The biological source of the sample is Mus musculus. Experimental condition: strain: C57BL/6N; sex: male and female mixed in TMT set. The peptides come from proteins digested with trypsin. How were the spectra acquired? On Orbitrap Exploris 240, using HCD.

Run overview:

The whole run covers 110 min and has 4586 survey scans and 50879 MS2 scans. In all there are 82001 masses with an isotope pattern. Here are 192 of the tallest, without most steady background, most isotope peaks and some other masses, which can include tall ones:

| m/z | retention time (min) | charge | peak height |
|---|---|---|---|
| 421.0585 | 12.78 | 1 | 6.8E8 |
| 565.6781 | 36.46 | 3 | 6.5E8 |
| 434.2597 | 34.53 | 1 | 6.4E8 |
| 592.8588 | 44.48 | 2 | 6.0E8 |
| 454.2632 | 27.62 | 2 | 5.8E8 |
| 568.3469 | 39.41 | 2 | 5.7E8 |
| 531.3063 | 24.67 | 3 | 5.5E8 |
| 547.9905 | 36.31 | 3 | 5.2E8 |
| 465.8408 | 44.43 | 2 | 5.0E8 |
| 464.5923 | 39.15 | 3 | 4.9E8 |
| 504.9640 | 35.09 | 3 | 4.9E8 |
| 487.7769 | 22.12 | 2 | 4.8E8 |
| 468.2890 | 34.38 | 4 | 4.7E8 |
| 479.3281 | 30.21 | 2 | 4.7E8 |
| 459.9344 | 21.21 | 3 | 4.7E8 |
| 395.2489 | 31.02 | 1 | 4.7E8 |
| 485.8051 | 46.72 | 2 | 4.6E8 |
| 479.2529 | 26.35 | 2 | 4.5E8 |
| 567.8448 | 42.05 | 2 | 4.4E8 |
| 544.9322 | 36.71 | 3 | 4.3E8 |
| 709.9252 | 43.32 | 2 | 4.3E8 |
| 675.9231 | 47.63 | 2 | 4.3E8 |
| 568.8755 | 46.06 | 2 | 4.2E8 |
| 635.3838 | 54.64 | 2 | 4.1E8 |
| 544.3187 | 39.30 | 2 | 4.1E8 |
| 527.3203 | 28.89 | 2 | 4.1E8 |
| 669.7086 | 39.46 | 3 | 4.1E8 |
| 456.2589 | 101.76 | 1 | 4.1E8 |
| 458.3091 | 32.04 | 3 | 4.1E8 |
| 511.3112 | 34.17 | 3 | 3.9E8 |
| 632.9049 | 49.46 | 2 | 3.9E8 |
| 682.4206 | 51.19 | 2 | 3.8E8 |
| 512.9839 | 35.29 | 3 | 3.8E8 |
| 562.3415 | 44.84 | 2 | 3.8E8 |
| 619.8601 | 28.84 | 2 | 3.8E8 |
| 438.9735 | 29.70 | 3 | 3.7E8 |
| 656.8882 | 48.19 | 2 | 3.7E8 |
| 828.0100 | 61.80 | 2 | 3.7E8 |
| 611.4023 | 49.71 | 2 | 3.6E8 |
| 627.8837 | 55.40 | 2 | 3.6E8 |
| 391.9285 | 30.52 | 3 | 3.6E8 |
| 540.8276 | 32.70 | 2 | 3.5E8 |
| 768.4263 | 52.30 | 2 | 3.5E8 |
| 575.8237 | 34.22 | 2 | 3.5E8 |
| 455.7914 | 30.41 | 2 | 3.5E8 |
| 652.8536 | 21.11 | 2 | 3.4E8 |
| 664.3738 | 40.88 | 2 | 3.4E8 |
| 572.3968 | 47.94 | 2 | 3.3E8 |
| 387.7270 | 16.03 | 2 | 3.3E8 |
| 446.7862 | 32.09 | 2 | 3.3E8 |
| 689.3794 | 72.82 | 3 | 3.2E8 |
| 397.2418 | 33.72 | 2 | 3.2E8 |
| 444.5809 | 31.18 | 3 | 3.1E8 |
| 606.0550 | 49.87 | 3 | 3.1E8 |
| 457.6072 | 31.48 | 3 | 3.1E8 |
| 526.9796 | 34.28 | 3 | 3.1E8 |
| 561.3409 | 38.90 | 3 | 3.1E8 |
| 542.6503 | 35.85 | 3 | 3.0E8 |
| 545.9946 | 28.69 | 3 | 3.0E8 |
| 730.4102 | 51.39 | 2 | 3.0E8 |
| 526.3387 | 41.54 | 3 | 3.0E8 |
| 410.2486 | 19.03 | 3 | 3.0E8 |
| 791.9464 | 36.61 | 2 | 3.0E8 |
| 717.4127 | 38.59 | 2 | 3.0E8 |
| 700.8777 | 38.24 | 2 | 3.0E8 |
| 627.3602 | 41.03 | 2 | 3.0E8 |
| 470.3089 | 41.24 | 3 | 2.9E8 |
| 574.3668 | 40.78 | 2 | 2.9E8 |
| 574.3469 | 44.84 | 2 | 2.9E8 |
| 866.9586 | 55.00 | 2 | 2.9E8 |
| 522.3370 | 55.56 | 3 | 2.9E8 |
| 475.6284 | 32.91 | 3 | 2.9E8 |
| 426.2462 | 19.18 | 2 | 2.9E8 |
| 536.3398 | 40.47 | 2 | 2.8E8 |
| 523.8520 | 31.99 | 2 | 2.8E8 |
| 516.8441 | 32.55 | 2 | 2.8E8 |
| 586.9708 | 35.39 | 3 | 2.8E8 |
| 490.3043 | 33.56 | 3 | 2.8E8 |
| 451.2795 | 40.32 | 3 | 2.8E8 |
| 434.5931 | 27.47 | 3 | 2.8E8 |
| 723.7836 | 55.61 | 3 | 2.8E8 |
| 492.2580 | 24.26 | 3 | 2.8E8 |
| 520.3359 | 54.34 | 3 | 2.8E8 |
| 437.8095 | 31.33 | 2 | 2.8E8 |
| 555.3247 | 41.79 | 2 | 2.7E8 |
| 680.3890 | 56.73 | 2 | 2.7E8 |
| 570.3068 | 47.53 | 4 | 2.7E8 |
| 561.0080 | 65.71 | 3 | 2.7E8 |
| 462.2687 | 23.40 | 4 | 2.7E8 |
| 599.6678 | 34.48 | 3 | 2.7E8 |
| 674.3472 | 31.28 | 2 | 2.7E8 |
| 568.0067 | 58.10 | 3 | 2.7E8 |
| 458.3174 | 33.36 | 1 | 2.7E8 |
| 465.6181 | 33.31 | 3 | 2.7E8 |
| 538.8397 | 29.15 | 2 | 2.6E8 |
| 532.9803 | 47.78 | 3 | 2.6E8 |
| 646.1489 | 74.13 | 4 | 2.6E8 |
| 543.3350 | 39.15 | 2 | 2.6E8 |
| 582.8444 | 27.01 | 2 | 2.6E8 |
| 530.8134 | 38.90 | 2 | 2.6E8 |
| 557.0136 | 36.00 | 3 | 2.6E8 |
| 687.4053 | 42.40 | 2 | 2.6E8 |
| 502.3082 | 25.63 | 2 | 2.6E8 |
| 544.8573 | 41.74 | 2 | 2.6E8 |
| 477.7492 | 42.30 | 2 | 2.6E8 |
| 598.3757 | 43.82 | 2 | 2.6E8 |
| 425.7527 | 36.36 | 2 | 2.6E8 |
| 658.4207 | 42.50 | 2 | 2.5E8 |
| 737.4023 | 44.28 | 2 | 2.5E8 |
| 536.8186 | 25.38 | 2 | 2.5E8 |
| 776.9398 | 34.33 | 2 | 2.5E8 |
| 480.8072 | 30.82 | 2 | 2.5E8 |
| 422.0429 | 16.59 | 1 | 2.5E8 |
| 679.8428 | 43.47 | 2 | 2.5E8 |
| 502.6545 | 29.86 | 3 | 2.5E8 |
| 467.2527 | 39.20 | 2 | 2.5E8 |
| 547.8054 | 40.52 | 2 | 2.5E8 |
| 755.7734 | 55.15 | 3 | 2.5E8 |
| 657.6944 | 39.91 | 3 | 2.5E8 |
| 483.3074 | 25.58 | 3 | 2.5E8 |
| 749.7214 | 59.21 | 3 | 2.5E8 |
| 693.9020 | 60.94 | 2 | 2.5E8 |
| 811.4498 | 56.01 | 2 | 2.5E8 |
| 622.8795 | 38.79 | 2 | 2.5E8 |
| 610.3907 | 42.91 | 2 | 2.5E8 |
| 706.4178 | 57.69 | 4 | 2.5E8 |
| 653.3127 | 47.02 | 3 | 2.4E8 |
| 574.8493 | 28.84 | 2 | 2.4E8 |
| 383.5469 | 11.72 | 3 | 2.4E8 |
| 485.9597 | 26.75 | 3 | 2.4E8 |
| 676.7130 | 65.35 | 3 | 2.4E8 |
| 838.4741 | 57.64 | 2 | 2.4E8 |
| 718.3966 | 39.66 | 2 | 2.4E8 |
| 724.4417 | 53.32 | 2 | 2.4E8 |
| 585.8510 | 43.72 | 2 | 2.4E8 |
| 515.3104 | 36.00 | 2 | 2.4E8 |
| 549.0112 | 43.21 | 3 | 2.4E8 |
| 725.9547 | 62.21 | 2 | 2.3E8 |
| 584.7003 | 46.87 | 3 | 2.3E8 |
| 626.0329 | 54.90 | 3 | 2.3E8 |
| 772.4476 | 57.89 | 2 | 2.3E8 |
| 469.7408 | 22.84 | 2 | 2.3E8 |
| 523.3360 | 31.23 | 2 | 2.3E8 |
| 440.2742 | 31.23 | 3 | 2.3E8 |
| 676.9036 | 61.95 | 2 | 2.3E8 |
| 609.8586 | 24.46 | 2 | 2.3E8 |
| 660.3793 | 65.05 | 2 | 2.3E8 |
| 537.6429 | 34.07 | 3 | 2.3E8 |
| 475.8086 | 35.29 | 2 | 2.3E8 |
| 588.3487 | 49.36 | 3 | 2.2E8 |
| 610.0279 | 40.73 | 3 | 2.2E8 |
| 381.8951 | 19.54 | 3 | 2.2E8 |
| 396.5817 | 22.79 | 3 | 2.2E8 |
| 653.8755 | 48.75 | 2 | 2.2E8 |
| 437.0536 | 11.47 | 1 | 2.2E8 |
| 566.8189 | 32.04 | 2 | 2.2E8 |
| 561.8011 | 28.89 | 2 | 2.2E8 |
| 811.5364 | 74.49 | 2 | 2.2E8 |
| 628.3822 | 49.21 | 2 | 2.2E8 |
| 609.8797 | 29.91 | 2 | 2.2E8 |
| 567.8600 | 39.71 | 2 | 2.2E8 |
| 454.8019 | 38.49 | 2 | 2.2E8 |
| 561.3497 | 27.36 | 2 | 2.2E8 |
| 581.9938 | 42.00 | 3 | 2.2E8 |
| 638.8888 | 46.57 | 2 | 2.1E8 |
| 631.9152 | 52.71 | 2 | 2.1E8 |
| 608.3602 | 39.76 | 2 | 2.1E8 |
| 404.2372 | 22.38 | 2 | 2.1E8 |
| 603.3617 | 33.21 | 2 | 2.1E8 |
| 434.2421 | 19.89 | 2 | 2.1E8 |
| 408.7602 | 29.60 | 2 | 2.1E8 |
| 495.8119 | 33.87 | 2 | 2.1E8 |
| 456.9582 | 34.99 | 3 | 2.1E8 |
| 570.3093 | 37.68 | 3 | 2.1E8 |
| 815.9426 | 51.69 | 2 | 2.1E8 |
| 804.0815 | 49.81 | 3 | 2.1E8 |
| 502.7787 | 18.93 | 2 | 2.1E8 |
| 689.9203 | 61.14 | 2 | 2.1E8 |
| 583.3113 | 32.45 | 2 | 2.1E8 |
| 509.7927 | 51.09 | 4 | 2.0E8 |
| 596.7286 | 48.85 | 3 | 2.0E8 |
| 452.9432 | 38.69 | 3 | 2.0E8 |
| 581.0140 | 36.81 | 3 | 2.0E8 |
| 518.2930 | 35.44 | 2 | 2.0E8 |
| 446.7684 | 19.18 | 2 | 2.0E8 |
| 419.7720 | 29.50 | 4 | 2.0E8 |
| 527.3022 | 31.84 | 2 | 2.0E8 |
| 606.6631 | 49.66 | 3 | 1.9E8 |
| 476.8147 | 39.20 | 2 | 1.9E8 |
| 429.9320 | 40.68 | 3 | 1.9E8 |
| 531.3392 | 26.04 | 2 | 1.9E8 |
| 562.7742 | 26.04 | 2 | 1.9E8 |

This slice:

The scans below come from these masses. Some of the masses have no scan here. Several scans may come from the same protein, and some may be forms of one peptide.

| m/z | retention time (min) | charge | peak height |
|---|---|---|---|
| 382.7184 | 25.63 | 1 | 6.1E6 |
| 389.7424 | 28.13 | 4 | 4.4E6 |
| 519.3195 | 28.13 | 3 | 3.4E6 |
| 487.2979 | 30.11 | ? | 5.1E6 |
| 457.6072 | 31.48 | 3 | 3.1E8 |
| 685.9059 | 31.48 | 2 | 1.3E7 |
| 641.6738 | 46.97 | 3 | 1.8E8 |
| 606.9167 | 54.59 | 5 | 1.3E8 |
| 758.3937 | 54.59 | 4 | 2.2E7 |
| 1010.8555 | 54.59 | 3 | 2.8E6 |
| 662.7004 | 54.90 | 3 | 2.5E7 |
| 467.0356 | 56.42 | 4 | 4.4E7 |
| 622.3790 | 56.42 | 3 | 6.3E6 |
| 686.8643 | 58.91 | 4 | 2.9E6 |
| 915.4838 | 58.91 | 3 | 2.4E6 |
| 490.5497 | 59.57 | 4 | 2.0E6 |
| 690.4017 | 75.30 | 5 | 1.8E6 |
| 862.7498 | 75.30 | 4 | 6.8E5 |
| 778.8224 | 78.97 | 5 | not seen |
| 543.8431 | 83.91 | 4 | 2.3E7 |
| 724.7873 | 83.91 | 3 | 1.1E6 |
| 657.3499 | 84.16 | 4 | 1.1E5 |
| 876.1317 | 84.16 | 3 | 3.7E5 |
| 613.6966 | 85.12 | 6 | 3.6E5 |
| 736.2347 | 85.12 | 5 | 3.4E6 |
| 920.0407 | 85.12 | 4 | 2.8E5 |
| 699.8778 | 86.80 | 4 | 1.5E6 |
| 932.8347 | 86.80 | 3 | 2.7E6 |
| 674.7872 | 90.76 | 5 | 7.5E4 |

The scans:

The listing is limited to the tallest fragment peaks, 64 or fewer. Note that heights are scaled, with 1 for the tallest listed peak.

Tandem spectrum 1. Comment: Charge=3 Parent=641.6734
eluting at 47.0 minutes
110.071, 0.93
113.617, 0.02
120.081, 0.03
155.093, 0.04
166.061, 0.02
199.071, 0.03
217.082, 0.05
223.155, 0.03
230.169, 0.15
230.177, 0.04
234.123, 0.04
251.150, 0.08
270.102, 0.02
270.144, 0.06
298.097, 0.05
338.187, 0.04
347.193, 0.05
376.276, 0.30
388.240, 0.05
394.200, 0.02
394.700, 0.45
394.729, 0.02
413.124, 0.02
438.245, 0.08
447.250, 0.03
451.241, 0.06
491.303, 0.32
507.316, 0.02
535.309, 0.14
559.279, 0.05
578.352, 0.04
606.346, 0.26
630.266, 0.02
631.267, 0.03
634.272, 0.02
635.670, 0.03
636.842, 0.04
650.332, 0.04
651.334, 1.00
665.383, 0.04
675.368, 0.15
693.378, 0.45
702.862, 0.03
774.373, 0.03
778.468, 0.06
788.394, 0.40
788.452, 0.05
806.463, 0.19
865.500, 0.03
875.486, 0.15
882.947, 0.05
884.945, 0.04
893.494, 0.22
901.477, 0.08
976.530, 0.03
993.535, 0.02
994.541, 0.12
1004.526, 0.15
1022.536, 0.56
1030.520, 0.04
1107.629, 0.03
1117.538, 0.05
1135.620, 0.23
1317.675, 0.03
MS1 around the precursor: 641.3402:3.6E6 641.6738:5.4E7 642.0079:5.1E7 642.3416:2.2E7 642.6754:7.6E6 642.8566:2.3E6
Best candidate: (tmt)-GTFASLSELHC(cam)DK(tmt) (99%)
From: Hemoglobin subunit beta-1 (Hbb-b1, P02088) (or a close relative)
Identified fragments: 110.071 -> imm(H); 120.081 -> imm(F); 199.071 -> int(SE-H2O); 217.082 -> int(SE); 223.155 -> int(LH-CO); 230.169 -> intact tag; 251.150 -> int(LH); 270.102 -> int(HC(cam)-CO); 298.097 -> int(HC(cam)); 376.276 -> y1; 388.240 -> b2; 394.700 -> y4^2; 413.124 -> int(HC(cam)D); 451.241 -> y5^2; 491.303 -> y2; 507.316 -> a3; 535.309 -> b3; 559.279 -> y7^2; 578.352 -> a4; 606.346 -> b4; 635.670 -> precursor-H2O^3; 636.842 -> b10^2; 650.332 -> y9-H2O^2; 651.334 -> y3; 665.383 -> a5; 675.368 -> b5-H2O; 693.378 -> b5; 774.373 -> b12^2; 778.468 -> a6; 788.394 -> y4; 788.452 -> b6-H2O; 806.463 -> b6; 865.500 -> a7; 875.486 -> b7-H2O; 893.494 -> b7; 901.477 -> y5; 994.541 -> a8; 1004.526 -> b8-H2O; 1022.536 -> b8; 1030.520 -> y6; 1107.629 -> a9; 1135.620 -> b9; 1317.675 -> y9

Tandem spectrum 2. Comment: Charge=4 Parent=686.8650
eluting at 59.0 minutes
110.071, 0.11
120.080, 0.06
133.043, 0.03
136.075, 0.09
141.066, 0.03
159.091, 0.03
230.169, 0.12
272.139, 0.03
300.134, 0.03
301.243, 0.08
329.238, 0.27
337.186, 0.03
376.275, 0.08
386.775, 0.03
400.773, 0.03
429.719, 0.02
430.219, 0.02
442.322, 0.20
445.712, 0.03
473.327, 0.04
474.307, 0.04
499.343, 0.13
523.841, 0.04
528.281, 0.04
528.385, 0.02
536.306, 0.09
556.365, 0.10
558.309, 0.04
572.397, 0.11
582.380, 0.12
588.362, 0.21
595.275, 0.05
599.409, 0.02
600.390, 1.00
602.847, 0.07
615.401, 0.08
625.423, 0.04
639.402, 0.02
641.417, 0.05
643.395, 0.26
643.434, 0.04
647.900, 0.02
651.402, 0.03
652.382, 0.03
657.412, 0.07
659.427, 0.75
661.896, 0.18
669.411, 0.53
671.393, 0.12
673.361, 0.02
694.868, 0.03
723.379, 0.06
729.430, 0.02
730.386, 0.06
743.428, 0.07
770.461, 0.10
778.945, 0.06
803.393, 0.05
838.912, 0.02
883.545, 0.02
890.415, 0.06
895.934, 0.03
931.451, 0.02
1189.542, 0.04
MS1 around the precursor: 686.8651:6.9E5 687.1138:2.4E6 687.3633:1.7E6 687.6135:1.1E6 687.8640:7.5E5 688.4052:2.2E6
Best candidate: (tmt)-DVGGIVLANAC(cam)GPC(cam)IGQWDRK(tmt) (90%)
From: Aconitate hydratase, mitochondrial (Aco2, Q99KI0)
Identified fragments: 133.043 -> imm(C(cam)); 159.091 -> imm(W); 230.169 -> intact tag; 376.275 -> y1; 558.309 -> b4; 643.395 -> a5; 671.393 -> b5; 694.868 -> y9^2; 723.379 -> y10^2; 770.461 -> b6; 803.393 -> y11^2; 838.912 -> y12^2; 883.545 -> b7; 895.934 -> y13^2; 931.451 -> y14^2

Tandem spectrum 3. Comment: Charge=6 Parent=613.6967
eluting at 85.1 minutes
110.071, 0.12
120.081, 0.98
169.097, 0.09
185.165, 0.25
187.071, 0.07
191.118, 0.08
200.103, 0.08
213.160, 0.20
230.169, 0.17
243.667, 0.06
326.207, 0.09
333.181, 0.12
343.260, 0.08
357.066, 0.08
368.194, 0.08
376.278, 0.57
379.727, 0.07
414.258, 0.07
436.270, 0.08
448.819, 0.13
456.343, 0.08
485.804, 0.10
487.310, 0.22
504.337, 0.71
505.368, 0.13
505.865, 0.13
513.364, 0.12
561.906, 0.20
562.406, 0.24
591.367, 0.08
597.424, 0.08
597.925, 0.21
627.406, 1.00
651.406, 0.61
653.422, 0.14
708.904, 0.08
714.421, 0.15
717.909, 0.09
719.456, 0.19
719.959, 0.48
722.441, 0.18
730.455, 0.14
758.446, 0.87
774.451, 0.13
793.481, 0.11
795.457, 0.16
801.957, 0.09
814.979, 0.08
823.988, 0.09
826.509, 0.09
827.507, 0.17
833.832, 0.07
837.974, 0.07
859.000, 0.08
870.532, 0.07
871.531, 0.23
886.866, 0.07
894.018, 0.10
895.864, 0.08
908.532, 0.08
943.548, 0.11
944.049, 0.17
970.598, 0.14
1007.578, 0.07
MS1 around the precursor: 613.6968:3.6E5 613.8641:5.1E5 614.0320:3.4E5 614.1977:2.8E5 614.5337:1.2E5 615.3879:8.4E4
Best candidate: (tmt)-LLGNMIVIVLGHHLGK(tmt)DFTPAAQAAFQK(tmt) (99%)
From: Hemoglobin subunit beta-1 (Hbb-b1, P02088) (or a close relative)
Identified fragments: 110.071 -> imm(H); 120.081 -> imm(F); 169.097 -> int(PA); 185.165 -> int(IV-CO); 200.103 -> int(AQ); 213.160 -> int(IV); 230.169 -> intact tag; 326.207 -> y3^2; 343.260 -> b1; 368.194 -> int(PAAQ); 376.278 -> y1; 456.343 -> b2; 487.310 -> y2-NH3; 504.337 -> y2; 513.364 -> b3; 627.406 -> b4; 651.406 -> y3; 722.441 -> y4; 730.455 -> a5; 758.446 -> b5; 793.481 -> y5; 870.532 -> b14^2; 871.531 -> b6; 895.864 -> b21^3; 970.598 -> b7

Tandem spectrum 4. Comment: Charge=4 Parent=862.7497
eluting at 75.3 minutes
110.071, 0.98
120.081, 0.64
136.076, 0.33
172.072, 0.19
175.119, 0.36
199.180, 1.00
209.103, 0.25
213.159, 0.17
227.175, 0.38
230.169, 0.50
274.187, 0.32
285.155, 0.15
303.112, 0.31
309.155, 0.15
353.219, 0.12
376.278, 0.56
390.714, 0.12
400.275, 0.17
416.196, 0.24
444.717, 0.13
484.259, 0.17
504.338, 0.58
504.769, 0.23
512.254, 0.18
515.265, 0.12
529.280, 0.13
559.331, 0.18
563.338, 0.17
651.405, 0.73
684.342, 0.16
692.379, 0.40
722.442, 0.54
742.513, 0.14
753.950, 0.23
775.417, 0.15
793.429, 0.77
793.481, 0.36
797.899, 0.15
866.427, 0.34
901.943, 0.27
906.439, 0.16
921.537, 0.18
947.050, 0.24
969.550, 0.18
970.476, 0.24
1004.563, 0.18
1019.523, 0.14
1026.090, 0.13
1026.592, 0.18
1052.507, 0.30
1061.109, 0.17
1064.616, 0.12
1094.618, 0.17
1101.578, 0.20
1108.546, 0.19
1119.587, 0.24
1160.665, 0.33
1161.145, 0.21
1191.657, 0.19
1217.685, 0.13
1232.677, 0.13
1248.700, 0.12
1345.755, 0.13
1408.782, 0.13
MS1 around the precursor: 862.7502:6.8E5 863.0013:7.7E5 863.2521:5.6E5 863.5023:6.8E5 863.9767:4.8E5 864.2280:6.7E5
Compared with scan 3, the neutral mass is about 229.17 Da lighter. Recurring here: scan 3's y1, y2, y3, y4 and y5. Moved by the same mass: that scan's b2 to 227.175, b5 to 529.280.
Best candidate: LLGNMIVIVLGHHLGK(tmt)DFTPAAQAAFQK(tmt) (99%)
From: Hemoglobin subunit beta-1 (Hbb-b1, P02088) (or a close relative)
Identified fragments: 110.071 -> imm(H); 120.081 -> imm(F); 172.072 -> int(GN); 199.180 -> a2; 213.159 -> int(IV); 227.175 -> b2; 230.169 -> intact tag; 285.155 -> int(LGN); 303.112 -> int(GNM); 376.278 -> y1; 416.196 -> int(LGNM); 504.338 -> y2; 512.254 -> b5-NH3; 529.280 -> b5; 651.405 -> y3; 722.442 -> y4; 793.481 -> y5; 921.537 -> y6; 969.550 -> y14^2; 1026.090 -> y15^2; 1026.592 -> y15^2 iso1; 1094.618 -> y16^2; 1160.665 -> y9; 1191.657 -> y18^2; 1345.755 -> y21-NH3^2; 1408.782 -> y11

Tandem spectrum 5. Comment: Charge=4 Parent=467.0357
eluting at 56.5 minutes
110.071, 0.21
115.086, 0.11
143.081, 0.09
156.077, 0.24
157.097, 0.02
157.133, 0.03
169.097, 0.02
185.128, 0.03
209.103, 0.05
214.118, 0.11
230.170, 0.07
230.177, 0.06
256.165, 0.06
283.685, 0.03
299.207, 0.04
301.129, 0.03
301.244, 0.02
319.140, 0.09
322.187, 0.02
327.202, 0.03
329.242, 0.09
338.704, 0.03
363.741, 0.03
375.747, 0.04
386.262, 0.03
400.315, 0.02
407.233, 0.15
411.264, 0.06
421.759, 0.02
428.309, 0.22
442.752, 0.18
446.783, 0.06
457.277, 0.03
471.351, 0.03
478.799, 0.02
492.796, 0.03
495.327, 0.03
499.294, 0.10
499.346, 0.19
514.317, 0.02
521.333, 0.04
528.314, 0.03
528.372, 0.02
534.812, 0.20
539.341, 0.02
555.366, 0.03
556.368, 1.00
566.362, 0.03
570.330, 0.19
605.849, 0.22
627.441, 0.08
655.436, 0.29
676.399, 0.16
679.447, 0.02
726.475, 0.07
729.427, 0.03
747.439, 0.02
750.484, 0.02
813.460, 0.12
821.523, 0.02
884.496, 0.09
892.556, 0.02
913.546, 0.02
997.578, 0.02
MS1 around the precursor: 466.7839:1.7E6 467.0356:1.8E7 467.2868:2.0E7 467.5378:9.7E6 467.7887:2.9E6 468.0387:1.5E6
Best candidate: (tmt)-VVAGVAAALAHK(tmt)YH (99%)
From: a variant or close relative of Hemoglobin subunit beta-1 (Hbb-b1, P02088)
Identified fragments: 110.071 -> imm(H); 115.086 -> int(AA-CO); 143.081 -> int(AA); 156.077 -> y1; 157.097 -> int(GV); 157.133 -> int(AL-CO); 185.128 -> int(AL); 209.103 -> int(AH); 214.118 -> int(AAA); 230.170 -> intact tag; 256.165 -> int(AAL); 301.129 -> y2-H2O; 301.244 -> a1; 319.140 -> y2; 322.187 -> int(LAH); 327.202 -> int(VAGV); 329.242 -> b1; 338.704 -> y3^2; 400.315 -> a2; 407.233 -> y4^2; 428.309 -> b2; 442.752 -> y5^2; 471.351 -> a3; 495.327 -> int(HK(tmt)); 499.294 -> y6^2; 499.346 -> b3; 521.333 -> int(K(tmt)Y); 528.372 -> a4; 534.812 -> y7^2; 556.368 -> b4; 566.362 -> int(AHK(tmt)); 570.330 -> y8^2; 605.849 -> y9^2; 627.441 -> a5; 655.436 -> b5; 676.399 -> y3; 679.447 -> int(LAHK(tmt)); 726.475 -> b6; 729.427 -> int(AHK(tmt)Y); 813.460 -> y4; 884.496 -> y5; 997.578 -> y6

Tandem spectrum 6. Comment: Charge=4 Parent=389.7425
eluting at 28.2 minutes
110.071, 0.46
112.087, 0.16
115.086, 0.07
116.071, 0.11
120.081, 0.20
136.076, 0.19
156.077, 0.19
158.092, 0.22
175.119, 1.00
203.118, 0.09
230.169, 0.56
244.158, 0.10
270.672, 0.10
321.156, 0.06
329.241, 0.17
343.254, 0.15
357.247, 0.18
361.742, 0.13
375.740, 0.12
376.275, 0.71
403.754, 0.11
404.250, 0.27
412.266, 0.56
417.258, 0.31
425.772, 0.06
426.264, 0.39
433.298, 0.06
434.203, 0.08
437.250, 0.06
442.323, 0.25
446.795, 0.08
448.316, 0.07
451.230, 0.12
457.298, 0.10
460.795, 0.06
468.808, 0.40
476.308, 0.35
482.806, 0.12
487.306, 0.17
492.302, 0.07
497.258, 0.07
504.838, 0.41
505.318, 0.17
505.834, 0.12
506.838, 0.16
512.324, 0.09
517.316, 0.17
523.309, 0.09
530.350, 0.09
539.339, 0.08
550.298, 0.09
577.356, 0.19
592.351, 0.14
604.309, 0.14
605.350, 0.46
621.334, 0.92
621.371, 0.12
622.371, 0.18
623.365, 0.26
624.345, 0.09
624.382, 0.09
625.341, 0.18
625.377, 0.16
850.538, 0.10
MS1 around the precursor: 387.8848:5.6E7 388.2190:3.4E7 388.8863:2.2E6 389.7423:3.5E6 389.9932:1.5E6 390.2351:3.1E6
Best candidate: RLNRPLTLSEK(tmt) (99%)
From: Aconitate hydratase, mitochondrial (Aco2, Q99KI0)
Identified fragments: 112.087 -> imm(R-NH3); 230.169 -> intact tag; 244.158 -> y2-H2O^2; 270.672 -> b4^2; 375.740 -> b6^2; 376.275 -> y1; 417.258 -> b7-H2O^2; 426.264 -> b7^2; 482.806 -> b8^2; 487.306 -> y2-H2O; 505.318 -> y2; 517.316 -> b9-H2O^2; 523.309 -> b4-NH3; 592.351 -> y3

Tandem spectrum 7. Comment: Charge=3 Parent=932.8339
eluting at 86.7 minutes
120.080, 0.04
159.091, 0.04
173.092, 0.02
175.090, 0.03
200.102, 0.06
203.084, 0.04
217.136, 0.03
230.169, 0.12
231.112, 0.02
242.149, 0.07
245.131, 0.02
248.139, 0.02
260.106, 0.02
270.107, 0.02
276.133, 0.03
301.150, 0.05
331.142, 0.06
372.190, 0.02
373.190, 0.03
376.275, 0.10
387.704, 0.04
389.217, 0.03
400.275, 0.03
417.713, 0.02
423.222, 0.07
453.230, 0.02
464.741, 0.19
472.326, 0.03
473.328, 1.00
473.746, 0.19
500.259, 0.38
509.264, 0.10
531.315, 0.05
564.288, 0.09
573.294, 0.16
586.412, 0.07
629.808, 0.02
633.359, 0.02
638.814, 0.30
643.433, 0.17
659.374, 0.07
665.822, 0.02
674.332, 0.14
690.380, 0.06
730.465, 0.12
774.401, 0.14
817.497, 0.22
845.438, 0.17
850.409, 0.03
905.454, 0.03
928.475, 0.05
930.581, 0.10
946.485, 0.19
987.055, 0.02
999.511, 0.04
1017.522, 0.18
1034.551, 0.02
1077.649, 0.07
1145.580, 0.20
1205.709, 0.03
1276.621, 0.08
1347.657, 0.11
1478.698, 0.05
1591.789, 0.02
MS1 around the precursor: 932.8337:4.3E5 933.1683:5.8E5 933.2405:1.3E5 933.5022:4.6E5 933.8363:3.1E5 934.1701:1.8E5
Best candidate: (tmt)-VAMQDATAQMAMLQFISSGLPK(tmt) (99%)
From: Aconitate hydratase, mitochondrial (Aco2, Q99KI0)
Identified fragments: 120.080 -> imm(F); 173.092 -> int(AT); 175.090 -> int(AM-CO); 200.102 -> int(AQ); 203.084 -> int(AM); 217.136 -> int(ML-CO); 230.169 -> intact tag; 242.149 -> int(LQ); 245.131 -> int(ML); 248.139 -> int(QF-CO); 260.106 -> int(MQ); 276.133 -> int(QF); 301.150 -> int(TAQ); 331.142 -> int(AMQ); 372.190 -> int(ATAQ); 373.190 -> int(MLQ); 376.275 -> y1; 389.217 -> int(LQF); 400.275 -> b2; 473.328 -> y2; 531.315 -> b3; 586.412 -> y3; 643.433 -> y4; 659.374 -> b4; 730.465 -> y5; 774.401 -> b5; 817.497 -> y6; 845.438 -> b6; 928.475 -> b7-H2O; 930.581 -> y7; 946.485 -> b7; 999.511 -> b8-H2O; 1017.522 -> b8; 1077.649 -> y8; 1145.580 -> b9; 1205.709 -> y9; 1276.621 -> b10; 1347.657 -> b11; 1478.698 -> b12; 1591.789 -> b13
Likely interfering peptide: (tmt)-EAFQEALAAAGDK(tmt)LVVVDFSATWC(cam)GPC(cam)K(tmt) [z=4] - 633.359 -> y3; 690.380 -> y4; 850.409 -> y5; 905.454 -> b6

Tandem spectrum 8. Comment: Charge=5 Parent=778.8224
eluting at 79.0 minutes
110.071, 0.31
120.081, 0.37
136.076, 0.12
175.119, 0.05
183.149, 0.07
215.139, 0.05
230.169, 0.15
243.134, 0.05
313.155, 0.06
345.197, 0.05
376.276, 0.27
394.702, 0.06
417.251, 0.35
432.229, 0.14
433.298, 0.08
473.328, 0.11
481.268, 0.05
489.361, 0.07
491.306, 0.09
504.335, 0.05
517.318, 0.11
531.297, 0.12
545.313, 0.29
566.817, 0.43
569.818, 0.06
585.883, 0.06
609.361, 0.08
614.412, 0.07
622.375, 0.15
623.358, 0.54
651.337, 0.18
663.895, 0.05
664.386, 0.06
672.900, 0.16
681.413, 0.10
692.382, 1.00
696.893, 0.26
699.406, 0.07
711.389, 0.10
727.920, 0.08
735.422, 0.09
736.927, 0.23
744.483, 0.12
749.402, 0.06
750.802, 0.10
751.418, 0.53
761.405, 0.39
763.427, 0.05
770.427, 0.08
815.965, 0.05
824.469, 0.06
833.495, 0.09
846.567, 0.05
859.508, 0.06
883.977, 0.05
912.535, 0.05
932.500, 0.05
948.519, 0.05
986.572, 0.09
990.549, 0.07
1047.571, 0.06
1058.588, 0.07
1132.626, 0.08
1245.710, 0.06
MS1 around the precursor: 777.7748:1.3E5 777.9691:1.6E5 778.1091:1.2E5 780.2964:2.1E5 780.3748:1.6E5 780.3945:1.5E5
Against scan 1, the neutral mass is about 1967.08 Da heavier. Recurring here: that scan's y1, y2, y3 and y4^2.
Best candidate: (tmt)-VITAFNDGLNHLDSLK(tmt)GTFASLSELHC(cam)DK(tmt) (90%)
From: Hemoglobin subunit beta-1 (Hbb-b1, P02088) (or a close relative)
Identified fragments: 110.071 -> imm(H); 120.081 -> imm(F); 230.169 -> intact tag; 376.276 -> y1; 394.702 -> y4^2; 491.306 -> y2; 614.412 -> b4; 651.337 -> y3; 948.519 -> y21^3; 990.549 -> b7; 1047.571 -> b8

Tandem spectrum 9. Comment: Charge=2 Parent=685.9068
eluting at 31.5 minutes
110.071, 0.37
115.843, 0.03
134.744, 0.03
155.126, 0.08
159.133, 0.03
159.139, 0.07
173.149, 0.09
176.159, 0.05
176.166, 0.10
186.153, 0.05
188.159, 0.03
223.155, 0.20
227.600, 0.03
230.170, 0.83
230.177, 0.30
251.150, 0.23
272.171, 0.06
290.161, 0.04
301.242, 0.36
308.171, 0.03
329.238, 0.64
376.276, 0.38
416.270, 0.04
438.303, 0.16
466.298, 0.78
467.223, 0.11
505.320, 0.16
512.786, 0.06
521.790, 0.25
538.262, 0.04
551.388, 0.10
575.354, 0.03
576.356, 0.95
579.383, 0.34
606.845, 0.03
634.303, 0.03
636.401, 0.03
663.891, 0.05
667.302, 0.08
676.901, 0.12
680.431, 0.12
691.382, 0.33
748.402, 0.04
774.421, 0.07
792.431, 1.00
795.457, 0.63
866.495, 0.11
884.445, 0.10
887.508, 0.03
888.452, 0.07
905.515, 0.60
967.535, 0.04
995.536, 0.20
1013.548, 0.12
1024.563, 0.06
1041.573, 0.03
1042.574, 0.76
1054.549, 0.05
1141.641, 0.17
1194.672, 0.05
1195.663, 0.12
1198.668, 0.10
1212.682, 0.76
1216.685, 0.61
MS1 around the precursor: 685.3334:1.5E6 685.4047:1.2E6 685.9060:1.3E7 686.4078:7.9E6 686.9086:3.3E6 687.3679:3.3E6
Best candidate: (tmt)-VHLTDAEK(tmt) (99%)
From: Hemoglobin subunit beta-1 (Hbb-b1, P02088) (or a close relative)
Identified fragments: 110.071 -> imm(H); 223.155 -> int(HL-CO); 230.170 -> intact tag; 251.150 -> int(HL); 301.242 -> a1; 329.238 -> b1; 376.276 -> y1; 438.303 -> a2; 466.298 -> b2; 467.223 -> int(HLTD); 505.320 -> y2; 512.786 -> y7-H2O^2; 521.790 -> y7^2; 551.388 -> a3; 576.356 -> y3; 579.383 -> b3; 676.901 -> precursor-H2O^2; 680.431 -> b4; 691.382 -> y4; 774.421 -> y5-H2O; 792.431 -> y5; 795.457 -> b5; 866.495 -> b6; 887.508 -> y6-H2O; 905.515 -> y6; 995.536 -> b7; 1024.563 -> y7-H2O; 1042.574 -> y7

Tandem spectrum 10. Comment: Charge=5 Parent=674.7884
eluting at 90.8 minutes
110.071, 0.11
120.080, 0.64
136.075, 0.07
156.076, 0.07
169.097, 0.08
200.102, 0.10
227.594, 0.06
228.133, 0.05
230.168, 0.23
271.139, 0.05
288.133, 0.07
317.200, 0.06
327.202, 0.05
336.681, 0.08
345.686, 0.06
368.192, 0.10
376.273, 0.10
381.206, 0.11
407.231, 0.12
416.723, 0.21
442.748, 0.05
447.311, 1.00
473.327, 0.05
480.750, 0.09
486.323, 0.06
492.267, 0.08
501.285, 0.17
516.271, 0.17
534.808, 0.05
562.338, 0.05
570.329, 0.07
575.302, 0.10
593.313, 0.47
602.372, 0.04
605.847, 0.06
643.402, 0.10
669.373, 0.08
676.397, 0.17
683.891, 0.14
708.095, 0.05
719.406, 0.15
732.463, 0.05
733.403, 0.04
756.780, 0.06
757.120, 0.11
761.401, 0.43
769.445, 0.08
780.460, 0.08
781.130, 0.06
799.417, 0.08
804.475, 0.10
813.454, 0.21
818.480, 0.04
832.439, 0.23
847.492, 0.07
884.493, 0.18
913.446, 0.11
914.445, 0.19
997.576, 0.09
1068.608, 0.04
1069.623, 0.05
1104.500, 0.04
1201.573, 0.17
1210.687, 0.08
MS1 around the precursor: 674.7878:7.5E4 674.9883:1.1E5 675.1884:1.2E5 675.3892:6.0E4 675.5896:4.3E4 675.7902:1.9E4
Relative to scan 5, the neutral mass is about 1504.79 Da heavier. Shared peaks include that scan's y4, y4^2, y5, y5^2, y6, y7^2, y8^2 and y9^2.
Best candidate: (tmt)-DFTPAAQAAFQK(tmt)VVAGVAAALAHK(tmt)YH (99%)
From: a variant or close relative of Hemoglobin subunit beta-1 (Hbb-b1, P02088)
Identified fragments: 110.071 -> imm(H); 120.080 -> imm(F); 136.075 -> imm(Y); 156.076 -> y1; 169.097 -> int(PA); 200.102 -> int(AQ); 228.133 -> int(VAG); 230.168 -> intact tag; 271.139 -> int(AAQ); 317.200 -> a1; 327.202 -> int(VVAG); 368.192 -> int(PAAQ); 407.231 -> y4^2; 442.748 -> y5^2; 486.323 -> int(QK(tmt)); 492.267 -> b2; 534.808 -> y7^2; 570.329 -> y8^2; 575.302 -> b3-H2O; 593.313 -> b3; 605.847 -> y9^2; 676.397 -> y3; 683.891 -> y11^2; 719.406 -> y12^2; 732.463 -> int(FQK(tmt)V); 733.403 -> a5; 756.780 -> y17^3; 757.120 -> y17^3 iso1; 761.401 -> b5; 780.460 -> y18^3; 813.454 -> y4; 818.480 -> y14^2; 832.439 -> b6; 884.493 -> y5; 997.576 -> y6; 1068.608 -> y7; 1210.687 -> y9

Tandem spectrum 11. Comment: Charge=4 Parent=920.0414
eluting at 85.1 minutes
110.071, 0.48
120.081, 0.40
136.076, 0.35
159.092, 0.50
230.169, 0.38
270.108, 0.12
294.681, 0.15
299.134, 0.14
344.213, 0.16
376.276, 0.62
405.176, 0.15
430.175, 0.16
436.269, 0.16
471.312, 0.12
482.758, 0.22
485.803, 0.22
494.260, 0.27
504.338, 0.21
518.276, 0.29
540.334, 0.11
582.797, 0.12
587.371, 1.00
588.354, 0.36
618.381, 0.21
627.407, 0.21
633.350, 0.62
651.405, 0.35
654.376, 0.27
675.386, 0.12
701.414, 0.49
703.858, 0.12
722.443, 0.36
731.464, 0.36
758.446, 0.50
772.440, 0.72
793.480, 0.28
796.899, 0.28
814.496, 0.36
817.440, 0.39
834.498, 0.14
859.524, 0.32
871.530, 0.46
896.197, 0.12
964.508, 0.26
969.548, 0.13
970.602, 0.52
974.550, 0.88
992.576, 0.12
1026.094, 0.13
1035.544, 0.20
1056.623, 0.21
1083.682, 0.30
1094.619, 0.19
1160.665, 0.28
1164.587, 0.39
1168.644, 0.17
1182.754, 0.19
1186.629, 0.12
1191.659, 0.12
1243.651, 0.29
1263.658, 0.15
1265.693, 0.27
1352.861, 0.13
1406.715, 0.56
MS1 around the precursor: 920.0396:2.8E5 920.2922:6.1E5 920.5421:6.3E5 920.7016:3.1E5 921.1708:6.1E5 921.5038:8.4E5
The same neutral mass as scan 3, in a different charge state and at about the same time. Shared peaks include that scan's b5, b6, b7, y1, y2, y3, y4 and y5.
Best candidate: (tmt)-LLGNMIVIVLGHHLGK(tmt)DFTPAAQAAFQK(tmt) (99%)
From: Hemoglobin subunit beta-1 (Hbb-b1, P02088) (or a close relative)
Identified fragments: 110.071 -> imm(H); 120.081 -> imm(F); 230.169 -> intact tag; 376.276 -> y1; 504.338 -> y2; 627.407 -> b4; 651.405 -> y3; 722.443 -> y4; 758.446 -> b5; 793.480 -> y5; 871.530 -> b6; 969.548 -> y14^2; 970.602 -> b7; 992.576 -> y7; 1026.094 -> y15^2; 1083.682 -> b8; 1094.619 -> y16^2; 1160.665 -> y9; 1182.754 -> b9; 1191.659 -> y18^2; 1352.861 -> b11
Likely interfering peptide: (tmt)-NPVNYFAEVEQMAFDPSNMPPGIEPSPDK(tmt) [z=4] - 540.334 -> b3; 588.354 -> y3; 654.376 -> b4; 675.386 -> y4; 772.440 -> y5; 817.440 -> b5; 964.508 -> b6; 1035.544 -> b7; 1164.587 -> b8; 1168.644 -> y9; 1263.658 -> b9; 1265.693 -> y10

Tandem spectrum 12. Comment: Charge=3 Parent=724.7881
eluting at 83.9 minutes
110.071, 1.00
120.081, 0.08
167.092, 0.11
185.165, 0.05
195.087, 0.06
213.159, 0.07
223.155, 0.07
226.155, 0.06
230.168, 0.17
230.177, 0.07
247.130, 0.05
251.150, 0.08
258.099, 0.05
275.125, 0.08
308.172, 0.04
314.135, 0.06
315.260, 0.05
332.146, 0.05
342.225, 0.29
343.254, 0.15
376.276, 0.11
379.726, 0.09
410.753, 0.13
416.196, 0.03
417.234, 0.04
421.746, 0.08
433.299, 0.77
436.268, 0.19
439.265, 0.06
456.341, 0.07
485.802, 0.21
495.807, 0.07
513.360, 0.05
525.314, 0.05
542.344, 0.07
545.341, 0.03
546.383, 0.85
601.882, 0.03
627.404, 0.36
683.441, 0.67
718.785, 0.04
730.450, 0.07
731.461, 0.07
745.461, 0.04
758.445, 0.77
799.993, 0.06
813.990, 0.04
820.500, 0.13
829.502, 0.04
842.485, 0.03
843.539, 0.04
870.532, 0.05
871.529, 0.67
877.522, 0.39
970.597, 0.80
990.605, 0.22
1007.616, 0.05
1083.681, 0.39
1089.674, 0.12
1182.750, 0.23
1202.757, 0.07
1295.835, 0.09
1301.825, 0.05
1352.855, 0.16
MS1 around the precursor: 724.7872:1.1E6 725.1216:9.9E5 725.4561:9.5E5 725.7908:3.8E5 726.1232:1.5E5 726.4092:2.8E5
Compared with scan 11, this peptide measures about 1504.79 Da lighter. The peaks in common include that scan's b4, b5, b6, b7, b8, b9, b11 and y1. Moved by the same mass, divided by the ion's charge: scan 11's y16^2 to 342.225 (y4^2 here), y18^2 to 439.265 (y6^2 here).
Best candidate: (tmt)-LLGNMIVIVLGHHLGK(tmt) (99%)
From: Hemoglobin subunit beta-1 (Hbb-b1, P02088) (or a close relative)
Identified fragments: 110.071 -> imm(H); 167.092 -> int(GH-CO); 185.165 -> int(IV-CO); 195.087 -> int(GH); 213.159 -> int(IV); 223.155 -> int(HL-CO); 230.168 -> intact tag; 247.130 -> int(HH-CO); 251.150 -> int(HL); 275.125 -> int(HH); 308.172 -> int(LGH); 315.260 -> a1; 332.146 -> int(GHH); 342.225 -> y4^2; 343.254 -> b1; 376.276 -> y1; 410.753 -> y5^2; 416.196 -> int(LGNM); 433.299 -> y2; 439.265 -> y6^2; 456.341 -> b2; 495.807 -> y7^2; 513.360 -> b3; 545.341 -> y8^2; 546.383 -> y3; 601.882 -> y9^2; 627.404 -> b4; 683.441 -> y4; 718.785 -> precursor-H2O^3; 730.450 -> a5; 745.461 -> b12^2; 758.445 -> b5; 813.990 -> b13^2; 820.500 -> y5; 843.539 -> a6; 870.532 -> b14^2; 871.529 -> b6; 877.522 -> y6; 970.597 -> b7; 990.605 -> y7; 1083.681 -> b8; 1089.674 -> y8; 1182.750 -> b9; 1202.757 -> y9; 1295.835 -> b10; 1301.825 -> y10; 1352.855 -> b11

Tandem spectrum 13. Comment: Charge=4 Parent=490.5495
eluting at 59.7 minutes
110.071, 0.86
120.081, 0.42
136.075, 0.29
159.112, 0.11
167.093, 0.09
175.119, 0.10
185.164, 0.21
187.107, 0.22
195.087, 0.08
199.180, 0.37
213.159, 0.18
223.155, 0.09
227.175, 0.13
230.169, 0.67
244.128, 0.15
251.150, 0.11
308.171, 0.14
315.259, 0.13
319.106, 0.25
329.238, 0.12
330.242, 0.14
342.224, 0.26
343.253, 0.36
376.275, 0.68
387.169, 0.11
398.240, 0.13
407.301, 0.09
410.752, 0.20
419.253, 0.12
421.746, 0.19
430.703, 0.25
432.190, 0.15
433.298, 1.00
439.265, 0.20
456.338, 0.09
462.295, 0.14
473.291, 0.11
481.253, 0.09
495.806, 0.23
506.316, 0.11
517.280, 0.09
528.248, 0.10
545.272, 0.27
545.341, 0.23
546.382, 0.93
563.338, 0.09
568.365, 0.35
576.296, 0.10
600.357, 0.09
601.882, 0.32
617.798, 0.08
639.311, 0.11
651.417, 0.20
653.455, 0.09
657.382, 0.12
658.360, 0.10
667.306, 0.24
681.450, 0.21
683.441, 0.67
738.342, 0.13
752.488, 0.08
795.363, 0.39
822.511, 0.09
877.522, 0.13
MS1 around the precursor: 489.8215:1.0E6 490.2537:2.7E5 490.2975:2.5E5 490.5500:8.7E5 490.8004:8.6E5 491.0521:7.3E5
Against scan 12, this peptide measures about 213.17 Da lighter. The peaks in common include that scan's y4, y4^2, y5^2, y6, y6^2, y7^2, y8^2 and y9^2. Moved by the same mass: scan 12's b5 to 545.272, b6 to 658.360.
Best candidate: LLGNM(ox)IVIVLGHHLGK(tmt) (99%)
From: Hemoglobin subunit beta-1 (Hbb-b1, P02088) (or a close relative)
Identified fragments: 110.071 -> imm(H); 167.093 -> int(GH-CO); 185.164 -> int(IV-CO); 195.087 -> int(GH); 199.180 -> a2; 213.159 -> int(IV); 223.155 -> int(HL-CO); 227.175 -> b2; 230.169 -> intact tag; 251.150 -> int(HL); 308.171 -> int(LGH); 319.106 -> int(GNM(ox)); 342.224 -> y4^2; 376.275 -> y1; 398.240 -> b4; 410.752 -> y5^2; 432.190 -> int(LGNM(ox)); 433.298 -> y2; 439.265 -> y6^2; 495.806 -> y7^2; 517.280 -> a5; 528.248 -> b5-NH3; 545.272 -> b5; 545.341 -> y8^2; 546.382 -> y3; 601.882 -> y9^2; 651.417 -> y10^2; 658.360 -> b6; 683.441 -> y4; 877.522 -> y6

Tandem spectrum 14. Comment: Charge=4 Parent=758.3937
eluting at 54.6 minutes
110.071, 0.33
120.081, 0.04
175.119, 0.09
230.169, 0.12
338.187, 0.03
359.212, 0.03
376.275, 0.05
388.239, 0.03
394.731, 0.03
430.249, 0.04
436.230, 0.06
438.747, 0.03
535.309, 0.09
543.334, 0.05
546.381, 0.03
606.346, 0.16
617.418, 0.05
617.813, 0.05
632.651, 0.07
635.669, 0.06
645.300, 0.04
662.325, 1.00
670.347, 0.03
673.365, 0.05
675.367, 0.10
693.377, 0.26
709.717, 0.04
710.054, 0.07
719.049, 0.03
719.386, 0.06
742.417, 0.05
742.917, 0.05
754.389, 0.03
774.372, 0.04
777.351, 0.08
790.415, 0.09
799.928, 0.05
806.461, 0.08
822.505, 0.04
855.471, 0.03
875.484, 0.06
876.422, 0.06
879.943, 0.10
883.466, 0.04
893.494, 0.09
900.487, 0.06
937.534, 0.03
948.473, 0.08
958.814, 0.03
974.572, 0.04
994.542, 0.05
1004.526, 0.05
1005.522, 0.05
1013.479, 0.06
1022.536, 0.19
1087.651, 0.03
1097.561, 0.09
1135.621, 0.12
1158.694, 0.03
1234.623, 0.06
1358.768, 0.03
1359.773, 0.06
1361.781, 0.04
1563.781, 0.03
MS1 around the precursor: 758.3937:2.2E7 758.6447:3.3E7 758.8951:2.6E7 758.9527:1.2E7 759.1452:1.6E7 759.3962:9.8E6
Relative to scan 1, this peptide measures about 1107.55 Da heavier. The peaks in common include that scan's b3, b4, b5, b6, b7, b8, b9 and b12^2. Moved by the same mass, divided by the ion's charge: scan 1's y4^2 to 948.473 (y13^2 here).
Best candidate: (tmt)-GTFASLSELHC(cam)DK(tmt)LHVDPENFR (99%)
From: Hemoglobin subunit beta-1 (Hbb-b1, P02088) (or a close relative)
Identified fragments: 110.071 -> imm(H); 120.081 -> imm(F); 175.119 -> y1; 230.169 -> intact tag; 388.239 -> b2; 436.230 -> y3; 535.309 -> b3; 606.346 -> b4; 632.651 -> y13^3; 635.669 -> b13^3; 645.300 -> y5-NH3; 662.325 -> y5; 670.347 -> y14^3; 673.365 -> b14^3; 675.367 -> b5-H2O; 693.377 -> b5; 719.049 -> b15^3; 719.386 -> b15^3 iso1; 742.417 -> y10^2; 742.917 -> y10^2 iso1; 774.372 -> b12^2; 777.351 -> y6; 790.415 -> b17^3; 799.928 -> y11^2; 806.461 -> b6; 875.484 -> b7-H2O; 876.422 -> y7; 879.943 -> y12^2; 893.494 -> b7; 948.473 -> y13^2; 994.542 -> a8; 1004.526 -> b8-H2O; 1005.522 -> b8-H2O iso1; 1013.479 -> y8; 1022.536 -> b8; 1135.621 -> b9
Likely interfering peptide: (tmt)-EAILEDLQK(tmt) [z=2] - 376.275 -> y1; 430.249 -> b2; 543.334 -> b3; 617.418 -> y3; 900.487 -> b6; 974.572 -> y6; 1087.651 -> y7; 1158.694 -> y8

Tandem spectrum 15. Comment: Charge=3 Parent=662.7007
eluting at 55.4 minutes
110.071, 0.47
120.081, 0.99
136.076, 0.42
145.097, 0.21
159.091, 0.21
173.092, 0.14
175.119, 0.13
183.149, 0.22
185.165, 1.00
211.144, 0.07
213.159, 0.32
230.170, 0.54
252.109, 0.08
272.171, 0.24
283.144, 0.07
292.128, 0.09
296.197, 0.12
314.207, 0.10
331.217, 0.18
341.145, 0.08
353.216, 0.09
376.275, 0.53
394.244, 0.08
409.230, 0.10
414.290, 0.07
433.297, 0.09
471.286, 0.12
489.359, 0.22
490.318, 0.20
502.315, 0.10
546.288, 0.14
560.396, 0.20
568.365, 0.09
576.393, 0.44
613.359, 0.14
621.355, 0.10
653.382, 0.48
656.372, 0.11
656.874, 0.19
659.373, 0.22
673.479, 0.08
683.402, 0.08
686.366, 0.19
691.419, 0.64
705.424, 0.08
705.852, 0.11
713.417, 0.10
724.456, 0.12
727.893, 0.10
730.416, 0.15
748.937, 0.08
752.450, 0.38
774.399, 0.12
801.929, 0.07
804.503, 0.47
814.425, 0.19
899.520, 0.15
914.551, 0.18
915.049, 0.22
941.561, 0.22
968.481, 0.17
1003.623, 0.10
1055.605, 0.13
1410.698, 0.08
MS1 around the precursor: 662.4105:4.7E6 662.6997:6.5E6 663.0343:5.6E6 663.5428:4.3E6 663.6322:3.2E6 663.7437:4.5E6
Best candidate: VITAFNDGLNHLDSLK(tmt) (99%)
From: Hemoglobin subunit beta-1 (Hbb-b1, P02088) (or a close relative)
Identified fragments: 110.071 -> imm(H); 120.081 -> imm(F); 145.097 -> int(TA-CO); 173.092 -> int(TA); 185.165 -> a2; 213.159 -> b2; 230.170 -> intact tag; 252.109 -> int(NH); 296.197 -> b3-H2O; 314.207 -> b3; 376.275 -> y1; 394.244 -> y5-NH3^2; 471.286 -> y6^2; 489.359 -> y2; 576.393 -> y3; 613.359 -> y9^2; 691.419 -> y4; 705.852 -> b13^2; 727.893 -> y11^2; 804.503 -> y5; 941.561 -> y6; 1055.605 -> y7; 1410.698 -> b13

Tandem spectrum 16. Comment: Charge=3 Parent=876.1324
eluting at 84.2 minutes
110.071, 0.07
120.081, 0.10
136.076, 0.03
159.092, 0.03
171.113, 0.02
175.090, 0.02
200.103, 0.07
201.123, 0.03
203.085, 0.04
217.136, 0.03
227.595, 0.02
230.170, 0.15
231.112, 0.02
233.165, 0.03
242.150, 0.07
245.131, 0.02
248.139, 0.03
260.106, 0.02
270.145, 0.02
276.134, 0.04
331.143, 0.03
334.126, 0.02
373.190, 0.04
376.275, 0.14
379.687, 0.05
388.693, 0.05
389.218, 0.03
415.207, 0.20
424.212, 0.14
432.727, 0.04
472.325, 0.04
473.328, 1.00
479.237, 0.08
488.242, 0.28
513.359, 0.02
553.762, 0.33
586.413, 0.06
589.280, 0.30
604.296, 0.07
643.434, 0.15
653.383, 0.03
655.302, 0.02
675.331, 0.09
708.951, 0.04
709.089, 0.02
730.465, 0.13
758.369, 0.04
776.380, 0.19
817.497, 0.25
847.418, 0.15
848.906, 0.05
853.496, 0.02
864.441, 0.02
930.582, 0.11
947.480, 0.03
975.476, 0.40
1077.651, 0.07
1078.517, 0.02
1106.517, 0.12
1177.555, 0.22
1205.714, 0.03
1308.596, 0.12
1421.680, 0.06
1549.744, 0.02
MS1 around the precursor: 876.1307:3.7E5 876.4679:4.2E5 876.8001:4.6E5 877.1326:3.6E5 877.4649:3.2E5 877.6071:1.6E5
Against scan 7, this peptide measures about 170.10 Da lighter. Recurring here: that scan's y2, y3, y4, y5, y6, y7, y8 and y9. Shifted by that mass: that scan's b5 to 604.296 (b3 here), b6 to 675.331 (b4 here), b7 to 776.380 (b5 here), b8 to 847.418 (b6 here), b9 to 975.476 (b7 here).
Best candidate: (tmt)-MQDATAQMAMLQFISSGLPK(tmt) (99%)
From: Aconitate hydratase, mitochondrial (Aco2, Q99KI0)
Identified fragments: 120.081 -> imm(F); 171.113 -> int(GL); 175.090 -> int(MA-CO); 200.103 -> int(AQ); 201.123 -> int(IS); 203.085 -> int(MA); 217.136 -> int(ML-CO); 230.170 -> intact tag; 242.150 -> int(LQ); 245.131 -> int(ML); 248.139 -> int(QF-CO); 260.106 -> int(QM); 276.134 -> int(QF); 331.143 -> int(AQM); 334.126 -> int(MAM); 373.190 -> int(MLQ); 376.275 -> y1; 389.218 -> int(LQF); 473.328 -> y2; 586.413 -> y3; 604.296 -> b3; 643.434 -> y4; 675.331 -> b4; 730.465 -> y5; 758.369 -> b5-H2O; 776.380 -> b5; 817.497 -> y6; 847.418 -> b6; 930.582 -> y7; 947.480 -> a7; 975.476 -> b7; 1077.651 -> y8; 1078.517 -> a8; 1106.517 -> b8; 1177.555 -> b9; 1205.714 -> y9; 1308.596 -> b10; 1421.680 -> b11; 1549.744 -> b12

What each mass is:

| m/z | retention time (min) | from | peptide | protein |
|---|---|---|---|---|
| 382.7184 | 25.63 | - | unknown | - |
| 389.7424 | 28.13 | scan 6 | RLNRPLTLSEK(tmt) | Aco2 |
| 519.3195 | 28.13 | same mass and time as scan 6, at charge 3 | RLNRPLTLSEK(tmt) | Aco2 |
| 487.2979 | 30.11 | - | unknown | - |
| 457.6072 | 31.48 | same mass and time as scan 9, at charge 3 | (tmt)-VHLTDAEK(tmt) | Hbb-b1 (or a close relative) |
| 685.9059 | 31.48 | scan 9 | (tmt)-VHLTDAEK(tmt) | Hbb-b1 (or a close relative) |
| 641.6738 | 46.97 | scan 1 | (tmt)-GTFASLSELHC(cam)DK(tmt) | Hbb-b1 (or a close relative) |
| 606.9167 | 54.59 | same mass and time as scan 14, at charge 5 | (tmt)-GTFASLSELHC(cam)DK(tmt)LHVDPENFR | Hbb-b1 (or a close relative) |
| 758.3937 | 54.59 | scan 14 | (tmt)-GTFASLSELHC(cam)DK(tmt)LHVDPENFR | Hbb-b1 (or a close relative) |
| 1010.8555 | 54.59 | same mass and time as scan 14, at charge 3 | (tmt)-GTFASLSELHC(cam)DK(tmt)LHVDPENFR | Hbb-b1 (or a close relative) |
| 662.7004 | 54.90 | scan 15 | VITAFNDGLNHLDSLK(tmt) | Hbb-b1 (or a close relative) |
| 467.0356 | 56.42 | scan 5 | (tmt)-VVAGVAAALAHK(tmt)YH | a variant or close relative of Hbb-b1 |
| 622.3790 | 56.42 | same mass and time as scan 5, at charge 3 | (tmt)-VVAGVAAALAHK(tmt)YH | a variant or close relative of Hbb-b1 |
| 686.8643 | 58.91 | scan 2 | (tmt)-DVGGIVLANAC(cam)GPC(cam)IGQWDRK(tmt) | Aco2 |
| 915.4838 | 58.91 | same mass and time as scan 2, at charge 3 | (tmt)-DVGGIVLANAC(cam)GPC(cam)IGQWDRK(tmt) | Aco2 |
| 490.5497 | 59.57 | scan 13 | LLGNM(ox)IVIVLGHHLGK(tmt) | Hbb-b1 (or a close relative) |
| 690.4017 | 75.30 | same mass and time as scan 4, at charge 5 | LLGNMIVIVLGHHLGK(tmt)DFTPAAQAAFQK(tmt) | Hbb-b1 (or a close relative) |
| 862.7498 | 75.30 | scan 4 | LLGNMIVIVLGHHLGK(tmt)DFTPAAQAAFQK(tmt) | Hbb-b1 (or a close relative) |
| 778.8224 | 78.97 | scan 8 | (tmt)-VITAFNDGLNHLDSLK(tmt)GTFASLSELHC(cam)DK(tmt) | Hbb-b1 (or a close relative) |
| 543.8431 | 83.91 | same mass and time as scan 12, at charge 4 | (tmt)-LLGNMIVIVLGHHLGK(tmt) | Hbb-b1 (or a close relative) |
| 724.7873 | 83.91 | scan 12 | (tmt)-LLGNMIVIVLGHHLGK(tmt) | Hbb-b1 (or a close relative) |
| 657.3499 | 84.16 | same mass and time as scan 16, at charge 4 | (tmt)-MQDATAQMAMLQFISSGLPK(tmt) | Aco2 |
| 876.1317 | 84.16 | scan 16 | (tmt)-MQDATAQMAMLQFISSGLPK(tmt) | Aco2 |
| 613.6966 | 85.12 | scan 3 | (tmt)-LLGNMIVIVLGHHLGK(tmt)DFTPAAQAAFQK(tmt) | Hbb-b1 (or a close relative) |
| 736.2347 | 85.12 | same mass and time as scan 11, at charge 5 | (tmt)-LLGNMIVIVLGHHLGK(tmt)DFTPAAQAAFQK(tmt) | Hbb-b1 (or a close relative) |
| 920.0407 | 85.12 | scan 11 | (tmt)-LLGNMIVIVLGHHLGK(tmt)DFTPAAQAAFQK(tmt) | Hbb-b1 (or a close relative) |
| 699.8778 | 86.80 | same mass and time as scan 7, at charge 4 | (tmt)-VAMQDATAQMAMLQFISSGLPK(tmt) | Aco2 |
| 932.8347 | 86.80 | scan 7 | (tmt)-VAMQDATAQMAMLQFISSGLPK(tmt) | Aco2 |
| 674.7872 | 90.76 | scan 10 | (tmt)-DFTPAAQAAFQK(tmt)VVAGVAAALAHK(tmt)YH | a variant or close relative of Hbb-b1 |

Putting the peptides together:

- Scans 1, 3, 4, 5, 8, 9, 10, 11, 12, 13, 14 and 15: 9 peptides of Hemoglobin subunit beta-1 (Hbb-b1, P02088) or of its close relatives.
- Scans 2, 6, 7 and 16: 4 peptides of Aconitate hydratase, mitochondrial (Aco2, Q99KI0). These scans cover residues 58-68, 96-117 and 438-458 of its 780 residues.